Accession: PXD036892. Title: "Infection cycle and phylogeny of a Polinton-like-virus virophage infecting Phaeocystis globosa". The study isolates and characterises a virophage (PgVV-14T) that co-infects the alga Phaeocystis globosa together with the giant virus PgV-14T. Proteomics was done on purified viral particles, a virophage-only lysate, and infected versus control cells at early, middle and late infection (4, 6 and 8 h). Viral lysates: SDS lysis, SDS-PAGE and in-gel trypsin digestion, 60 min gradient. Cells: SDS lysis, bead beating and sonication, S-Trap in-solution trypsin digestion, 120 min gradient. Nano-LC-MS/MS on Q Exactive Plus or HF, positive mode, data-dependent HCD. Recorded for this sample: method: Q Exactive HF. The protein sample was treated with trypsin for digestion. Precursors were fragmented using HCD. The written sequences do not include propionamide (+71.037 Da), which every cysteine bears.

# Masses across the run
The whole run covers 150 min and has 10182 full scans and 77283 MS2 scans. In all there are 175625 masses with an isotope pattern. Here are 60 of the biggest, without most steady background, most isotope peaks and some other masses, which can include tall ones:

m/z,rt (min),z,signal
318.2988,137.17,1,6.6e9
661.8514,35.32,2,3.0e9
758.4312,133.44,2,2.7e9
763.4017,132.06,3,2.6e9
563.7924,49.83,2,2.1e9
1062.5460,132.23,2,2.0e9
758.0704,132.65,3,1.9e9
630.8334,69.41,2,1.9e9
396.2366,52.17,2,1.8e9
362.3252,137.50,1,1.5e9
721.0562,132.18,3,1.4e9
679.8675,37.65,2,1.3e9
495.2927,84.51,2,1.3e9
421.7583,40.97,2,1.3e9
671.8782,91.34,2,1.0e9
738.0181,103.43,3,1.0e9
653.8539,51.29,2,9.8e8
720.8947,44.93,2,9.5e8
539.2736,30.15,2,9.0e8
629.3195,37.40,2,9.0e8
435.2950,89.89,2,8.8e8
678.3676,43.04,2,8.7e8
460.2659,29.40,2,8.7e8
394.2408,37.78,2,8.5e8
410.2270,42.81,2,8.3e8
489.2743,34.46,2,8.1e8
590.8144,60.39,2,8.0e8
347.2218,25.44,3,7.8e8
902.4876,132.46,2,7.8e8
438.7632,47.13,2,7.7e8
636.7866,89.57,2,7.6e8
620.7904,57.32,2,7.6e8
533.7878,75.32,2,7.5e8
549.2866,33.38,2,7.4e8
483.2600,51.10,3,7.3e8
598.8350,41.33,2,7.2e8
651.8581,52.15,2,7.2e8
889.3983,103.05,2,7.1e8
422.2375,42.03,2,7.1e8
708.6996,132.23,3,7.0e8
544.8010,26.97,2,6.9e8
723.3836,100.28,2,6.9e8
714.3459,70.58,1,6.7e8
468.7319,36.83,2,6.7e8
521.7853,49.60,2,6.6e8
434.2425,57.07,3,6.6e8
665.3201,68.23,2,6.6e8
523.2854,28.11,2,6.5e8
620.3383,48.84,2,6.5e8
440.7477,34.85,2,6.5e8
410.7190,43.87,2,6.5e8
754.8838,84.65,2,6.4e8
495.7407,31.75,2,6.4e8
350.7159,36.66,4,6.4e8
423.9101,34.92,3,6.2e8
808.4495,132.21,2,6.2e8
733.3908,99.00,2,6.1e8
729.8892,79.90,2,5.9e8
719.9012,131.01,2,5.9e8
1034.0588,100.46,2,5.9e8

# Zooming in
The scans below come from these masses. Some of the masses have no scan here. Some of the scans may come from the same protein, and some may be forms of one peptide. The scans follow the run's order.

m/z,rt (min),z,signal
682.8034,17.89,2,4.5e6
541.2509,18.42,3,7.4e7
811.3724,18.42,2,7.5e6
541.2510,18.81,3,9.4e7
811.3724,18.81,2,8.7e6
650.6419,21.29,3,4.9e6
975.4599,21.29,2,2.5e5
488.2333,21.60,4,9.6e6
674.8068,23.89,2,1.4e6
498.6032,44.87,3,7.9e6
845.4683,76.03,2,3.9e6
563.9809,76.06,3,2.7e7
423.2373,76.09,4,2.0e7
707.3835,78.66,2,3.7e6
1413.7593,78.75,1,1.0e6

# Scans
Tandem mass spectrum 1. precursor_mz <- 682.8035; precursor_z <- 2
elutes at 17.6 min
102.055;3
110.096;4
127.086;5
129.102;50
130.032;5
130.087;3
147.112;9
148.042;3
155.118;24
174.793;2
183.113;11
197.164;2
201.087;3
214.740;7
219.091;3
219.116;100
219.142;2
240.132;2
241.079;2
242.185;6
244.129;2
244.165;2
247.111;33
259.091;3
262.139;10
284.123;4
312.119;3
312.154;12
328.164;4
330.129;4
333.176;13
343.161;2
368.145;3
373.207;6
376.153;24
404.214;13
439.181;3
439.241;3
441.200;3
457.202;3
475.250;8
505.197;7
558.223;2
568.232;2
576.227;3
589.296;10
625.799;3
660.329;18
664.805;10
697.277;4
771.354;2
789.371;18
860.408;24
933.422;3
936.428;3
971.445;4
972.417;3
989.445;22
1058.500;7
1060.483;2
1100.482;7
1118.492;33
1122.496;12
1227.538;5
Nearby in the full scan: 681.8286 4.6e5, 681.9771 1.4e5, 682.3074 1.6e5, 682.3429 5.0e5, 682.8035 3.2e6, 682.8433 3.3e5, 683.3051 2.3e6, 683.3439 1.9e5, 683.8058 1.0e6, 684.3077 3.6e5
Likeliest peptide: M(+15.99)VEEAEANAAADK
Conf.: firm
Peak annotations: 147.112 = y1 | 262.139 = y2 | 333.176 = y3 | 404.214 = y4 | 475.250 = y5 | 589.296 = y6 | 660.329 = y7 | 789.371 = y8 | 860.408 = y9 | 989.445 = y10 | 1118.492 = y11 | 247.111 = b2 | 376.153 = b3 | 505.197 = b4 | 576.227 = b5 | 129.102 = y1-H2O | 130.087 = y1-NH3 | 244.129 = y2-H2O | 771.354 = y8-H2O | 971.445 = y10-H2O | 972.417 = y10-NH3 | 1100.482 = y11-H2O | 183.113 = b2-CH4SO | 312.154 = b3-CH4SO | 441.200 = b4-CH4SO | 558.223 = b5-H2O | 219.116 = a2 | 201.087 = internal-EA | 259.091 = internal-EE | 312.119 = internal-EEA-H2O | 328.164 = internal-ANAA | 330.129 = internal-EEA | 102.055 = imm. E

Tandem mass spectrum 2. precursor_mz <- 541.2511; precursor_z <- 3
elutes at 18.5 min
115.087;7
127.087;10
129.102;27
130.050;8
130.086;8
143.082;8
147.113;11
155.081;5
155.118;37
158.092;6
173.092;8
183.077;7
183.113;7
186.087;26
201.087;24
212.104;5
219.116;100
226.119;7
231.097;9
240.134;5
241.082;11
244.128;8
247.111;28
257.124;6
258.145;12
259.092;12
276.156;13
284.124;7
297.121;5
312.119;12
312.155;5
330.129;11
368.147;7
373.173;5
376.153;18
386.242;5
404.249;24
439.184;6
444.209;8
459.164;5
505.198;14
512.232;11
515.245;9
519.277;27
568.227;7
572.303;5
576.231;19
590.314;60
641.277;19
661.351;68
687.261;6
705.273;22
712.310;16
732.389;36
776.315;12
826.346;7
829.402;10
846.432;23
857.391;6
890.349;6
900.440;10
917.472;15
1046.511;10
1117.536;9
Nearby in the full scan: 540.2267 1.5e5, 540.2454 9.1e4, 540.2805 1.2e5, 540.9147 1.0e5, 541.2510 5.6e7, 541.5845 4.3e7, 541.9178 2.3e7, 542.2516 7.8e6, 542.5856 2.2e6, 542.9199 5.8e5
Compared with scan 1, the neutral mass is about 257.14 Da heavier. Shared peaks include that scan's b2, b3, b4, b5 and y1. Shifted by that mass: that scan's y2 to 519.277 (y4 here), y3 to 590.314 (y5 here), y4 to 661.351 (y6 here), y5 to 732.389 (y7 here), y6 to 846.432 (y8 here).
Likeliest peptide: M(+15.99)VEEAEANAAADKEK
Conf.: firm
Peak annotations: 147.113 = y1 | 276.156 = y2 | 404.249 = y3 | 519.277 = y4 | 590.314 = y5 | 661.351 = y6 | 732.389 = y7 | 846.432 = y8 | 917.472 = y9 | 1046.511 = y10 | 1117.536 = y11 | 247.111 = b2 | 376.153 = b3 | 505.198 = b4 | 576.231 = b5 | 705.273 = b6 | 776.315 = b7 | 890.349 = b8 | 129.102 = y1-H2O | 130.086 = y1-NH3 | 258.145 = y2-H2O | 386.242 = y3-H2O | 572.303 = y5-H2O | 829.402 = y8-NH3 | 900.440 = y9-NH3 | 515.245 = y10-NH3++ | 183.113 = b2-CH4SO | 312.155 = b3-CH4SO | 512.232 = b5-CH4SO | 641.277 = b6-CH4SO | 687.261 = b6-H2O | 712.310 = b7-CH4SO | 219.116 = a2 | 115.087 = internal-AA-CO | 143.082 = internal-AA | 158.092 = internal-AN-CO | 173.092 = internal-EA-CO | 183.077 = internal-EA-H2O | 186.087 = internal-AN | 201.087 = internal-EA | 231.097 = internal-EE-CO | 241.082 = internal-EE-H2O | 244.128 = internal-DK | 257.124 = internal-ANA | 259.092 = internal-EE | 312.119 = internal-EEA-H2O | 330.129 = internal-EEA | 373.173 = internal-DKE | 444.209 = internal-ADKE

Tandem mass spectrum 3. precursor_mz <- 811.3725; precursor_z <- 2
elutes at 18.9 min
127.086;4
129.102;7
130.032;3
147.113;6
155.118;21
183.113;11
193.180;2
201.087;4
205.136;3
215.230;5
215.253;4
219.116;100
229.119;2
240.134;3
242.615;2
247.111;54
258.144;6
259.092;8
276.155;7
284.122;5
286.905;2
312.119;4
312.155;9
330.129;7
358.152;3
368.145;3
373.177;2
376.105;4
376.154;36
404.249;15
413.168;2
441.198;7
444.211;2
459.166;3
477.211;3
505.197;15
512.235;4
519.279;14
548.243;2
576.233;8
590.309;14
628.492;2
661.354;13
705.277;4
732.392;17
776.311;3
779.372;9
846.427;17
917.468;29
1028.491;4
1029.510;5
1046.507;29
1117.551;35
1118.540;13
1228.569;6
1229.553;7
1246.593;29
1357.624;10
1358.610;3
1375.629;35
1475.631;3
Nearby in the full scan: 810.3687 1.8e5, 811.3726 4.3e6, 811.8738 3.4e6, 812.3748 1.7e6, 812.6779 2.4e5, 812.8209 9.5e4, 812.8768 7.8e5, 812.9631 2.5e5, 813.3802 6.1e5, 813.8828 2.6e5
The same neutral mass as scan 2, in a different charge state and at about the same time. Shared peaks include that scan's y4, y5, y6, y7, y8, y9, y10 and y11.
Likeliest peptide: M(+15.99)VEEAEANAAADKEK
Conf.: firm
Peak annotations: 147.113 = y1 | 276.155 = y2 | 404.249 = y3 | 519.279 = y4 | 590.309 = y5 | 661.354 = y6 | 732.392 = y7 | 846.427 = y8 | 917.468 = y9 | 1046.507 = y10 | 1117.551 = y11 | 1246.593 = y12 | 1375.629 = y13 | 247.111 = b2 | 376.154 = b3 | 505.197 = b4 | 576.233 = b5 | 705.277 = b6 | 776.311 = b7 | 1475.631 = b14 | 129.102 = y1-H2O | 258.144 = y2-H2O | 1028.491 = y10-H2O | 1228.569 = y12-H2O | 1229.553 = y12-NH3 | 1357.624 = y13-H2O | 1358.610 = y13-NH3 | 183.113 = b2-CH4SO | 312.155 = b3-CH4SO | 441.198 = b4-CH4SO | 512.235 = b5-CH4SO | 219.116 = a2 | 779.372 = precursor-CH4SO++ | 201.087 = internal-EA | 229.119 = internal-VE | 259.092 = internal-EE | 312.119 = internal-EEA-H2O | 330.129 = internal-EEA | 444.211 = internal-ADKE

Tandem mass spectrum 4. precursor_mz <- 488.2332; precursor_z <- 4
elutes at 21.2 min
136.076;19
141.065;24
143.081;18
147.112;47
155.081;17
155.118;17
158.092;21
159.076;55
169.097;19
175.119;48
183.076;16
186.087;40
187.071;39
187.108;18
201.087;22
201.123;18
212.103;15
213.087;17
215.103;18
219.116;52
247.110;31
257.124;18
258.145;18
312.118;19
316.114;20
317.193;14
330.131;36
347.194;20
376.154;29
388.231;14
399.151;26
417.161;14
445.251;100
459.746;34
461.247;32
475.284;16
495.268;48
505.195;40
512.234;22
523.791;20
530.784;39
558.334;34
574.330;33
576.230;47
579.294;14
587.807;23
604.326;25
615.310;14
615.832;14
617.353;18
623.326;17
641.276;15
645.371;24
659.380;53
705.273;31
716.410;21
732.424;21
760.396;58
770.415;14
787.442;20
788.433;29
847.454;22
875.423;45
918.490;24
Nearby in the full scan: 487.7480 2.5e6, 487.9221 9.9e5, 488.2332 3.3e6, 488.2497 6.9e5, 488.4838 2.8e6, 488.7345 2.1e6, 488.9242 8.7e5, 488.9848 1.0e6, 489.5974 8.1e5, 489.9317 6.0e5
Compared with scan 2, this peptide measures about 328.17 Da heavier. Recurring here: that scan's b2, b3, b4, b5, b6 and y1. Moved by the same mass: that scan's y2 to 604.326 (y5 here), y3 to 732.424 (y6 here), y4 to 847.454 (y7 here), y5 to 918.490 (y8 here).
Likeliest peptide: M(+15.99)VEEAEANAAADKEKAEK
Conf.: firm
Peak annotations: 147.112 = y1 | 347.194 = y3 | 475.284 = y4 | 604.326 = y5 | 732.424 = y6 | 847.454 = y7 | 918.490 = y8 | 459.746 = y8++ | 495.268 = y9++ | 530.784 = y10++ | 587.807 = y11++ | 623.326 = y12++ | 247.110 = b2 | 376.154 = b3 | 505.195 = b4 | 576.230 = b5 | 705.273 = b6 | 258.145 = y2-H2O | 579.294 = y11-NH3++ | 512.234 = b5-CH4SO | 641.276 = b6-CH4SO | 219.116 = a2 | 257.124 = internal-ANA | 312.118 = internal-EEA-H2O | 330.131 = internal-EEA

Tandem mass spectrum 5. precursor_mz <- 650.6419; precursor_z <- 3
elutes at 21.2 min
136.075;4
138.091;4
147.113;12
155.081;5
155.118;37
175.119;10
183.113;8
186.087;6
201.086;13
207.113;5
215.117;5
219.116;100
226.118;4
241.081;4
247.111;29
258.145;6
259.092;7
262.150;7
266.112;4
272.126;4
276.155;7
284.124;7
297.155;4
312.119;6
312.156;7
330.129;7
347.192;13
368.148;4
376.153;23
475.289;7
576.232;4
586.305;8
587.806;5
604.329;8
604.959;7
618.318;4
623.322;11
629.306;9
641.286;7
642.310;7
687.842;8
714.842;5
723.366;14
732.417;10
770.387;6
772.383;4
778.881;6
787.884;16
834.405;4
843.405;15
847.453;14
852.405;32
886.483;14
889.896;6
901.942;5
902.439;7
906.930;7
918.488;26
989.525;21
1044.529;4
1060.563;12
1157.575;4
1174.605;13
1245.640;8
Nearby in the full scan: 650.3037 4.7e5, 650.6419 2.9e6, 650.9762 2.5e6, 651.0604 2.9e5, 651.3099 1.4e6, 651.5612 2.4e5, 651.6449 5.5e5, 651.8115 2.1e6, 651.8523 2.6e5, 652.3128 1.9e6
Same neutral mass as scan 4, in a different charge state and at about the same time. The peaks in common include scan 4's y3, y4, y5, y6, y7, y8, y11++ and y12++.
Likeliest peptide: M(+15.99)VEEAEANAAADKEKAEK
Conf.: firm
Peak annotations: 147.113 = y1 | 276.155 = y2 | 347.192 = y3 | 475.289 = y4 | 604.329 = y5 | 732.417 = y6 | 847.453 = y7 | 918.488 = y8 | 989.525 = y9 | 1060.563 = y10 | 1174.605 = y11 | 587.806 = y11++ | 1245.640 = y12 | 623.322 = y12++ | 687.842 = y13++ | 723.366 = y14++ | 787.884 = y15++ | 852.405 = y16++ | 901.942 = y17++ | 247.111 = b2 | 376.153 = b3 | 576.232 = b5 | 258.145 = y2-H2O | 1157.575 = y11-NH3 | 778.881 = y15-H2O++ | 843.405 = y16-H2O++ | 183.113 = b2-CH4SO | 312.156 = b3-CH4SO | 219.116 = a2 | 629.306 = precursor-CH4SO+++ | 186.087 = internal-AN | 201.086 = internal-EA | 241.081 = internal-EE-H2O | 259.092 = internal-EE | 272.126 = internal-AEA | 312.119 = internal-EEA-H2O | 330.129 = internal-EEA | 902.439 = y17++ 13C

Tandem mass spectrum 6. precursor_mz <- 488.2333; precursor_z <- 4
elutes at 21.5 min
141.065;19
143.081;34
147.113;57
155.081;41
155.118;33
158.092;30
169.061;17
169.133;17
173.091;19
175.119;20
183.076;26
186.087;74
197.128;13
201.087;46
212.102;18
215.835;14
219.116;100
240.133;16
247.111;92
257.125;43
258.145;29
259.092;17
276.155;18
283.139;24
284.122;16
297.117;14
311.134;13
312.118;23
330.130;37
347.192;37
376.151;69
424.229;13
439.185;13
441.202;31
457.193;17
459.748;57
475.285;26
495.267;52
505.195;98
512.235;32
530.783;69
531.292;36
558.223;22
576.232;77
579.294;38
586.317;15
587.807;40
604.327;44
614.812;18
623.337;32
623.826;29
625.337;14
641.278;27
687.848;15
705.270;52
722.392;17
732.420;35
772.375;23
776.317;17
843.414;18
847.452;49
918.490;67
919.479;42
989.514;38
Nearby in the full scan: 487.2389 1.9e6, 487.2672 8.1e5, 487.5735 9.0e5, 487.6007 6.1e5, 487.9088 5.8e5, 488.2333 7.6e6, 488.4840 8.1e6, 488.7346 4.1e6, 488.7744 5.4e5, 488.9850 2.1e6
Same neutral mass as scan 5, at another charge and at about the same time. Shared peaks include that scan's y4, y5, y6, y7, y8, y9, y11++ and y13++.
Likeliest peptide: M(+15.99)VEEAEANAAADKEKAEK
Conf.: firm
Peak annotations: 147.113 = y1 | 276.155 = y2 | 347.192 = y3 | 475.285 = y4 | 604.327 = y5 | 732.420 = y6 | 847.452 = y7 | 424.229 = y7++ | 918.490 = y8 | 459.748 = y8++ | 989.514 = y9 | 495.267 = y9++ | 530.783 = y10++ | 587.807 = y11++ | 687.848 = y13++ | 247.111 = b2 | 376.151 = b3 | 505.195 = b4 | 576.232 = b5 | 705.270 = b6 | 776.317 = b7 | 258.145 = y2-H2O | 586.317 = y5-H2O | 579.294 = y11-NH3++ | 614.812 = y12-NH3++ | 512.235 = b5-CH4SO | 558.223 = b5-H2O | 641.278 = b6-CH4SO | 219.116 = a2 | 143.081 = internal-AA | 158.092 = internal-AN-CO | 173.091 = internal-EA-CO | 183.076 = internal-EA-H2O | 186.087 = internal-AN | 201.087 = internal-EA | 257.125 = internal-ANA | 259.092 = internal-EE | 312.118 = internal-EEA-H2O | 330.130 = internal-EEA

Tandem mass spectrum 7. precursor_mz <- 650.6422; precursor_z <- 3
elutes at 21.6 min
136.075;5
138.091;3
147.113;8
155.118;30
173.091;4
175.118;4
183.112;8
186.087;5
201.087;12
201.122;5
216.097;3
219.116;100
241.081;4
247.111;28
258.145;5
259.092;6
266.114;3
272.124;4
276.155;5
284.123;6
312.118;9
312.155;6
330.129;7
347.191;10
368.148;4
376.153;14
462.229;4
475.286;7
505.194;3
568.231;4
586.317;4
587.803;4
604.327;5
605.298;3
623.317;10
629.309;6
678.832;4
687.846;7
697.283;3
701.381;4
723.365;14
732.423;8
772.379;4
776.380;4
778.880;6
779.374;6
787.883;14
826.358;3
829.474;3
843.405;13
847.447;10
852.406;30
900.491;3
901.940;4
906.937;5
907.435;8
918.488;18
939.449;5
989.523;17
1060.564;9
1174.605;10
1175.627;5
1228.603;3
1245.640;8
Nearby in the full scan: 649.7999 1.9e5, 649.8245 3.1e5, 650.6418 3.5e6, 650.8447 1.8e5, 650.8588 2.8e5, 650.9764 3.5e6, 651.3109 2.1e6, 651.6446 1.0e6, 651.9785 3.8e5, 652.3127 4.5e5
The same neutral mass as scan 6, in a different charge state and at about the same time. Recurring here: that scan's y4, y5, y6, y7, y8, y9, y11++ and y13++.
Likeliest peptide: M(+15.99)VEEAEANAAADKEKAEK
Conf.: firm
Peak annotations: 147.113 = y1 | 276.155 = y2 | 347.191 = y3 | 475.286 = y4 | 604.327 = y5 | 732.423 = y6 | 847.447 = y7 | 918.488 = y8 | 989.523 = y9 | 1060.564 = y10 | 1174.605 = y11 | 587.803 = y11++ | 1245.640 = y12 | 623.317 = y12++ | 687.846 = y13++ | 723.365 = y14++ | 787.883 = y15++ | 852.406 = y16++ | 901.940 = y17++ | 247.111 = b2 | 376.153 = b3 | 505.194 = b4 | 258.145 = y2-H2O | 586.317 = y5-H2O | 1228.603 = y12-NH3 | 678.832 = y13-H2O++ | 778.880 = y15-H2O++ | 779.374 = y15-NH3++ | 843.405 = y16-H2O++ | 183.112 = b2-CH4SO | 312.155 = b3-CH4SO | 826.358 = b8-CH4SO | 219.116 = a2 | 629.309 = precursor-CH4SO+++ | 173.091 = internal-EA-CO | 186.087 = internal-AN | 201.087 = internal-EA | 241.081 = internal-EE-H2O | 259.092 = internal-EE | 272.124 = internal-AEA | 312.118 = internal-EEA-H2O | 330.129 = internal-EEA

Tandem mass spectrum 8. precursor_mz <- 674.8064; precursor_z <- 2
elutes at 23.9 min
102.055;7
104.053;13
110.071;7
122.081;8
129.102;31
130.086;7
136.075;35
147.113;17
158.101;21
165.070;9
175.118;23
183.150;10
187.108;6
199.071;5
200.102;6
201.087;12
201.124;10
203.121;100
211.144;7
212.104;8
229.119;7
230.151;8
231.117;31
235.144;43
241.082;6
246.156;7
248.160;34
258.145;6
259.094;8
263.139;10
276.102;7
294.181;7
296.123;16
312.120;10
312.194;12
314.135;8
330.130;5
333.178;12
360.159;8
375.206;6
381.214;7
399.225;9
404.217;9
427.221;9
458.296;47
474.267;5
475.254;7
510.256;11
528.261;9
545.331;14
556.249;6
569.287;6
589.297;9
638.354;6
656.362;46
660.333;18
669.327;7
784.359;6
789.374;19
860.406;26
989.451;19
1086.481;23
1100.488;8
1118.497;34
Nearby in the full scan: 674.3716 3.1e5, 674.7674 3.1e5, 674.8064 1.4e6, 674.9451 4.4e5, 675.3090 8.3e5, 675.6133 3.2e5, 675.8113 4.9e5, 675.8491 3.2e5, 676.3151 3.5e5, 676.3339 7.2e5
Relative to scan 1, the neutral mass is about 15.99 Da lighter. Shared peaks include scan 1's y4, y5, y6, y7, y8, y9, y10 and y11. Shifted by that mass: scan 1's b2 to 231.117, b3 to 360.159.
Likeliest peptide: MVEEAEANAAADK
Conf.: firm
Peak annotations: 147.113 = y1 | 333.178 = y3 | 404.217 = y4 | 475.254 = y5 | 589.297 = y6 | 660.333 = y7 | 789.374 = y8 | 860.406 = y9 | 989.451 = y10 | 1118.497 = y11 | 231.117 = b2 | 360.159 = b3 | 129.102 = y1-H2O | 130.086 = y1-NH3 | 1100.488 = y11-H2O | 203.121 = a2 | 312.120 = internal-EEA-H2O | 330.130 = internal-EEA | 102.055 = imm. E | 104.053 = imm. M

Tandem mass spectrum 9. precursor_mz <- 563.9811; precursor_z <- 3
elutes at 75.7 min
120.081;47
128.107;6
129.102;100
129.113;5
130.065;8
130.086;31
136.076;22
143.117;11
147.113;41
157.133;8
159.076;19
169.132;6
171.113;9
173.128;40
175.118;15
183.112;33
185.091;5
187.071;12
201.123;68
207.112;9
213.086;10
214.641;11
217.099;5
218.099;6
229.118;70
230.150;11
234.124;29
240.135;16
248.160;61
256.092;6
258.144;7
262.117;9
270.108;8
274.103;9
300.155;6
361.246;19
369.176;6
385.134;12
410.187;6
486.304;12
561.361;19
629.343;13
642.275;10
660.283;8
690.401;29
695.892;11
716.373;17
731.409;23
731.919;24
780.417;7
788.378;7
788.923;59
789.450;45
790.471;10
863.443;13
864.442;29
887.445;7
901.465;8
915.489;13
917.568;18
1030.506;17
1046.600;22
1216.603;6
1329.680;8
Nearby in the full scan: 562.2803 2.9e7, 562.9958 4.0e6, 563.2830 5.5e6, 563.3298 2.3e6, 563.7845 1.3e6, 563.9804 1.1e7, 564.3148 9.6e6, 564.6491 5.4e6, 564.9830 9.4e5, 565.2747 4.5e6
Likeliest peptide: IDASEKEKVESLLTK
Conf.: firm
Peak annotations: 147.113 = y1 | 248.160 = y2 | 361.246 = y3 | 561.361 = y5 | 690.401 = y6 | 917.568 = y8 | 1046.600 = y9 | 695.892 = y12++ | 731.409 = y13++ | 788.923 = y14++ | 229.118 = b2 | 300.155 = b3 | 901.465 = b8 | 1216.603 = b11 | 1329.680 = b12 | 129.102 = y1-H2O | 130.086 = y1-NH3 | 230.150 = y2-H2O | 780.417 = y14-NH3++ | 369.176 = b4-H2O | 201.123 = a2 | 159.076 = internal-AS | 187.071 = internal-DA | 240.135 = internal-EK-H2O | 256.092 = internal-DAS-H2O | 258.144 = internal-EK | 274.103 = internal-DAS

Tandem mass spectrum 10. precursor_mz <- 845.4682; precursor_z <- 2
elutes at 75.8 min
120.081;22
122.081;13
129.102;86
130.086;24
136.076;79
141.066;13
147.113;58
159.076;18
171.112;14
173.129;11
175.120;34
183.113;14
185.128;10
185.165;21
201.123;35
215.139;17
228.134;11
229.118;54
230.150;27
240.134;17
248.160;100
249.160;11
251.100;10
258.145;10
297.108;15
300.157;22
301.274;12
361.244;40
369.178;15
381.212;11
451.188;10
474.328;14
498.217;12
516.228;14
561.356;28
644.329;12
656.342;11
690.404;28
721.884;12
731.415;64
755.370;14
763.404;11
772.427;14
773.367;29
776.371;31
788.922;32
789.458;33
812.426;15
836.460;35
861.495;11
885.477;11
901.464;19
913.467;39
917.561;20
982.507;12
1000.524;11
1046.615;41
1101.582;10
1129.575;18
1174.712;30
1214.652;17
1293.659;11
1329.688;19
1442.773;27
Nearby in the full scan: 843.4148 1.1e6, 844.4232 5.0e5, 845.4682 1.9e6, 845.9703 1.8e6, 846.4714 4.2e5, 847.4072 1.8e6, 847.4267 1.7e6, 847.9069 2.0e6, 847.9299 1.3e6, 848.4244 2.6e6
Same neutral mass as scan 9, in a different charge state and at about the same time. The peaks in common include scan 9's y2, y3, y5, y6, y8, y9, y13++ and y14++.
Likeliest peptide: IDASEKEKVESLLTK
Conf.: firm
Peak annotations: 147.113 = y1 | 248.160 = y2 | 361.244 = y3 | 474.328 = y4 | 561.356 = y5 | 690.404 = y6 | 789.458 = y7 | 917.561 = y8 | 1046.615 = y9 | 1174.712 = y10 | 731.415 = y13++ | 788.922 = y14++ | 229.118 = b2 | 300.157 = b3 | 516.228 = b5 | 644.329 = b6 | 773.367 = b7 | 901.464 = b8 | 1000.524 = b9 | 1129.575 = b10 | 1329.688 = b12 | 1442.773 = b13 | 721.884 = b13++ | 772.427 = b14++ | 129.102 = y1-H2O | 130.086 = y1-NH3 | 230.150 = y2-H2O | 369.178 = b4-H2O | 498.217 = b5-H2O | 755.370 = b7-H2O | 982.507 = b9-H2O | 656.342 = b12-H2O++ | 763.404 = b14-H2O++ | 201.123 = a2 | 1101.582 = a10 | 836.460 = precursor-H2O++ | 141.066 = internal-AS-H2O | 159.076 = internal-AS | 215.139 = internal-LT | 240.134 = internal-EK-H2O | 258.145 = internal-EK

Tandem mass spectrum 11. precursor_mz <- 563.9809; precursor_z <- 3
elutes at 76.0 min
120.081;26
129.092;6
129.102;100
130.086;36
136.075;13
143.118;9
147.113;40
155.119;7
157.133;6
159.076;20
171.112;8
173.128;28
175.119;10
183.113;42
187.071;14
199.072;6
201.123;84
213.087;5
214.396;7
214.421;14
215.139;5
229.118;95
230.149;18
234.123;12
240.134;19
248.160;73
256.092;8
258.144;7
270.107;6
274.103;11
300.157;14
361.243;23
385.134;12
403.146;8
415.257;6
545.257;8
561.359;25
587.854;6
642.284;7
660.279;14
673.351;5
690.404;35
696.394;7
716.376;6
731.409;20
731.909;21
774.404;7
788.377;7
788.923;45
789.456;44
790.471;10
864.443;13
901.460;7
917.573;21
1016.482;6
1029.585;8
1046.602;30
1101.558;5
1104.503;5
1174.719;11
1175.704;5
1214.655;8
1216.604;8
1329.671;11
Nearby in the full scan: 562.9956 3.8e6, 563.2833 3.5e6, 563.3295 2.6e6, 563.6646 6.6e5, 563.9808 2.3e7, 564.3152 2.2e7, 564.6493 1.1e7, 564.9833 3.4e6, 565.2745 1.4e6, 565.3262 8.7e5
The same precursor as scan 9 and at about the same time. Shared peaks include scan 9's y2, y3, y5, y6, y8, y9, y13++ and y14++.
Likeliest peptide: IDASEKEKVESLLTK
Conf.: firm
Peak annotations: 147.113 = y1 | 248.160 = y2 | 361.243 = y3 | 561.359 = y5 | 690.404 = y6 | 917.573 = y8 | 1046.602 = y9 | 587.854 = y10++ | 731.409 = y13++ | 788.923 = y14++ | 229.118 = b2 | 300.157 = b3 | 901.460 = b8 | 1216.604 = b11 | 129.102 = y1-H2O | 130.086 = y1-NH3 | 230.149 = y2-H2O | 1029.585 = y9-NH3 | 201.123 = a2 | 159.076 = internal-AS | 187.071 = internal-DA | 215.139 = internal-LT | 240.134 = internal-EK-H2O | 256.092 = internal-DAS-H2O | 258.144 = internal-EK | 274.103 = internal-DAS | 403.146 = internal-DASE | 415.257 = internal-SLLT | 731.909 = y13++ 13C

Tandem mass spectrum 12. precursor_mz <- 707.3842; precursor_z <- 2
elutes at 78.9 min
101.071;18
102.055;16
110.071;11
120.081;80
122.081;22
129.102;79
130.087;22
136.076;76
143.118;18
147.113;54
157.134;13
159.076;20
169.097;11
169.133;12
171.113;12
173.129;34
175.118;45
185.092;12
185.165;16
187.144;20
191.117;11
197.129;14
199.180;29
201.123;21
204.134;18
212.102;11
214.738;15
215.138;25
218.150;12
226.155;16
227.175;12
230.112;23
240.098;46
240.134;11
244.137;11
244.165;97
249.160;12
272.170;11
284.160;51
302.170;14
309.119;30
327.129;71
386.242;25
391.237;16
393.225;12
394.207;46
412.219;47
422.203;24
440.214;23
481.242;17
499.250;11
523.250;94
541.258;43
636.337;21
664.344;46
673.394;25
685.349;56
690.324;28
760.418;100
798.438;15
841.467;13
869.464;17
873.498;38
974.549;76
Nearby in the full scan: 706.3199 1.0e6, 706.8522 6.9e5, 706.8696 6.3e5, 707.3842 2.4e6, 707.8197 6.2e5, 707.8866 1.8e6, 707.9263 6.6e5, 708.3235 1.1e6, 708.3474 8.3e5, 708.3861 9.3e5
Likeliest peptide: (-17.03)-QQSITISGASTLPK
Conf.: firm
Peak annotations: 147.113 = y1 | 244.165 = y2 | 673.394 = y7 | 760.418 = y8 | 873.498 = y9 | 974.549 = y10 | 240.098 = b2 | 327.129 = b3 | 440.214 = b4 | 541.258 = b5 | 129.102 = y1-H2O | 130.087 = y1-NH3 | 226.155 = y2-H2O | 309.119 = b3-H2O | 422.203 = b4-H2O | 523.250 = b5-H2O | 636.337 = b6-H2O | 212.102 = a2 | 412.219 = a4 | 284.160 = internal-SIT-H2O | 302.170 = internal-SIT | 101.071 = imm. Q

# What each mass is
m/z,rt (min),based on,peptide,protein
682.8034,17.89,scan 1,M(+15.99)VEEAEANAAADK,dnaK
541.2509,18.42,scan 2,M(+15.99)VEEAEANAAADKEK,dnaK
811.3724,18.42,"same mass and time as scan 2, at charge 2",M(+15.99)VEEAEANAAADKEK,dnaK
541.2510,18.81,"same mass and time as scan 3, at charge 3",M(+15.99)VEEAEANAAADKEK,dnaK
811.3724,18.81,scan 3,M(+15.99)VEEAEANAAADKEK,dnaK
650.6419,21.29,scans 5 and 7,M(+15.99)VEEAEANAAADKEKAEK,dnaK
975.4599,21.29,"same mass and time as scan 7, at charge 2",M(+15.99)VEEAEANAAADKEKAEK,dnaK
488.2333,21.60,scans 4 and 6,M(+15.99)VEEAEANAAADKEKAEK,dnaK
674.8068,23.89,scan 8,MVEEAEANAAADK,dnaK
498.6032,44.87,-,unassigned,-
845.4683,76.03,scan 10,IDASEKEKVESLLTK,dnaK
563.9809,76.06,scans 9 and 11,IDASEKEKVESLLTK,dnaK
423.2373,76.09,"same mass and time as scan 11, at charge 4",IDASEKEKVESLLTK,dnaK
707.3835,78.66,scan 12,(-17.03)-QQSITISGASTLPK,dnaK
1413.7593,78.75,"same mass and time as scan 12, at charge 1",(-17.03)-QQSITISGASTLPK,dnaK

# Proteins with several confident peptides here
- Scans 1, 2, 3, 4, 5, 6, 7, 8, 9, 10, 11 and 12: 5 peptides of Chaperone protein DnaK (dnaK, R9ZRZ3, Phaeocystis globosa). These scans cover residues 490-503, 509-526 and 551-565 of its 620 residues.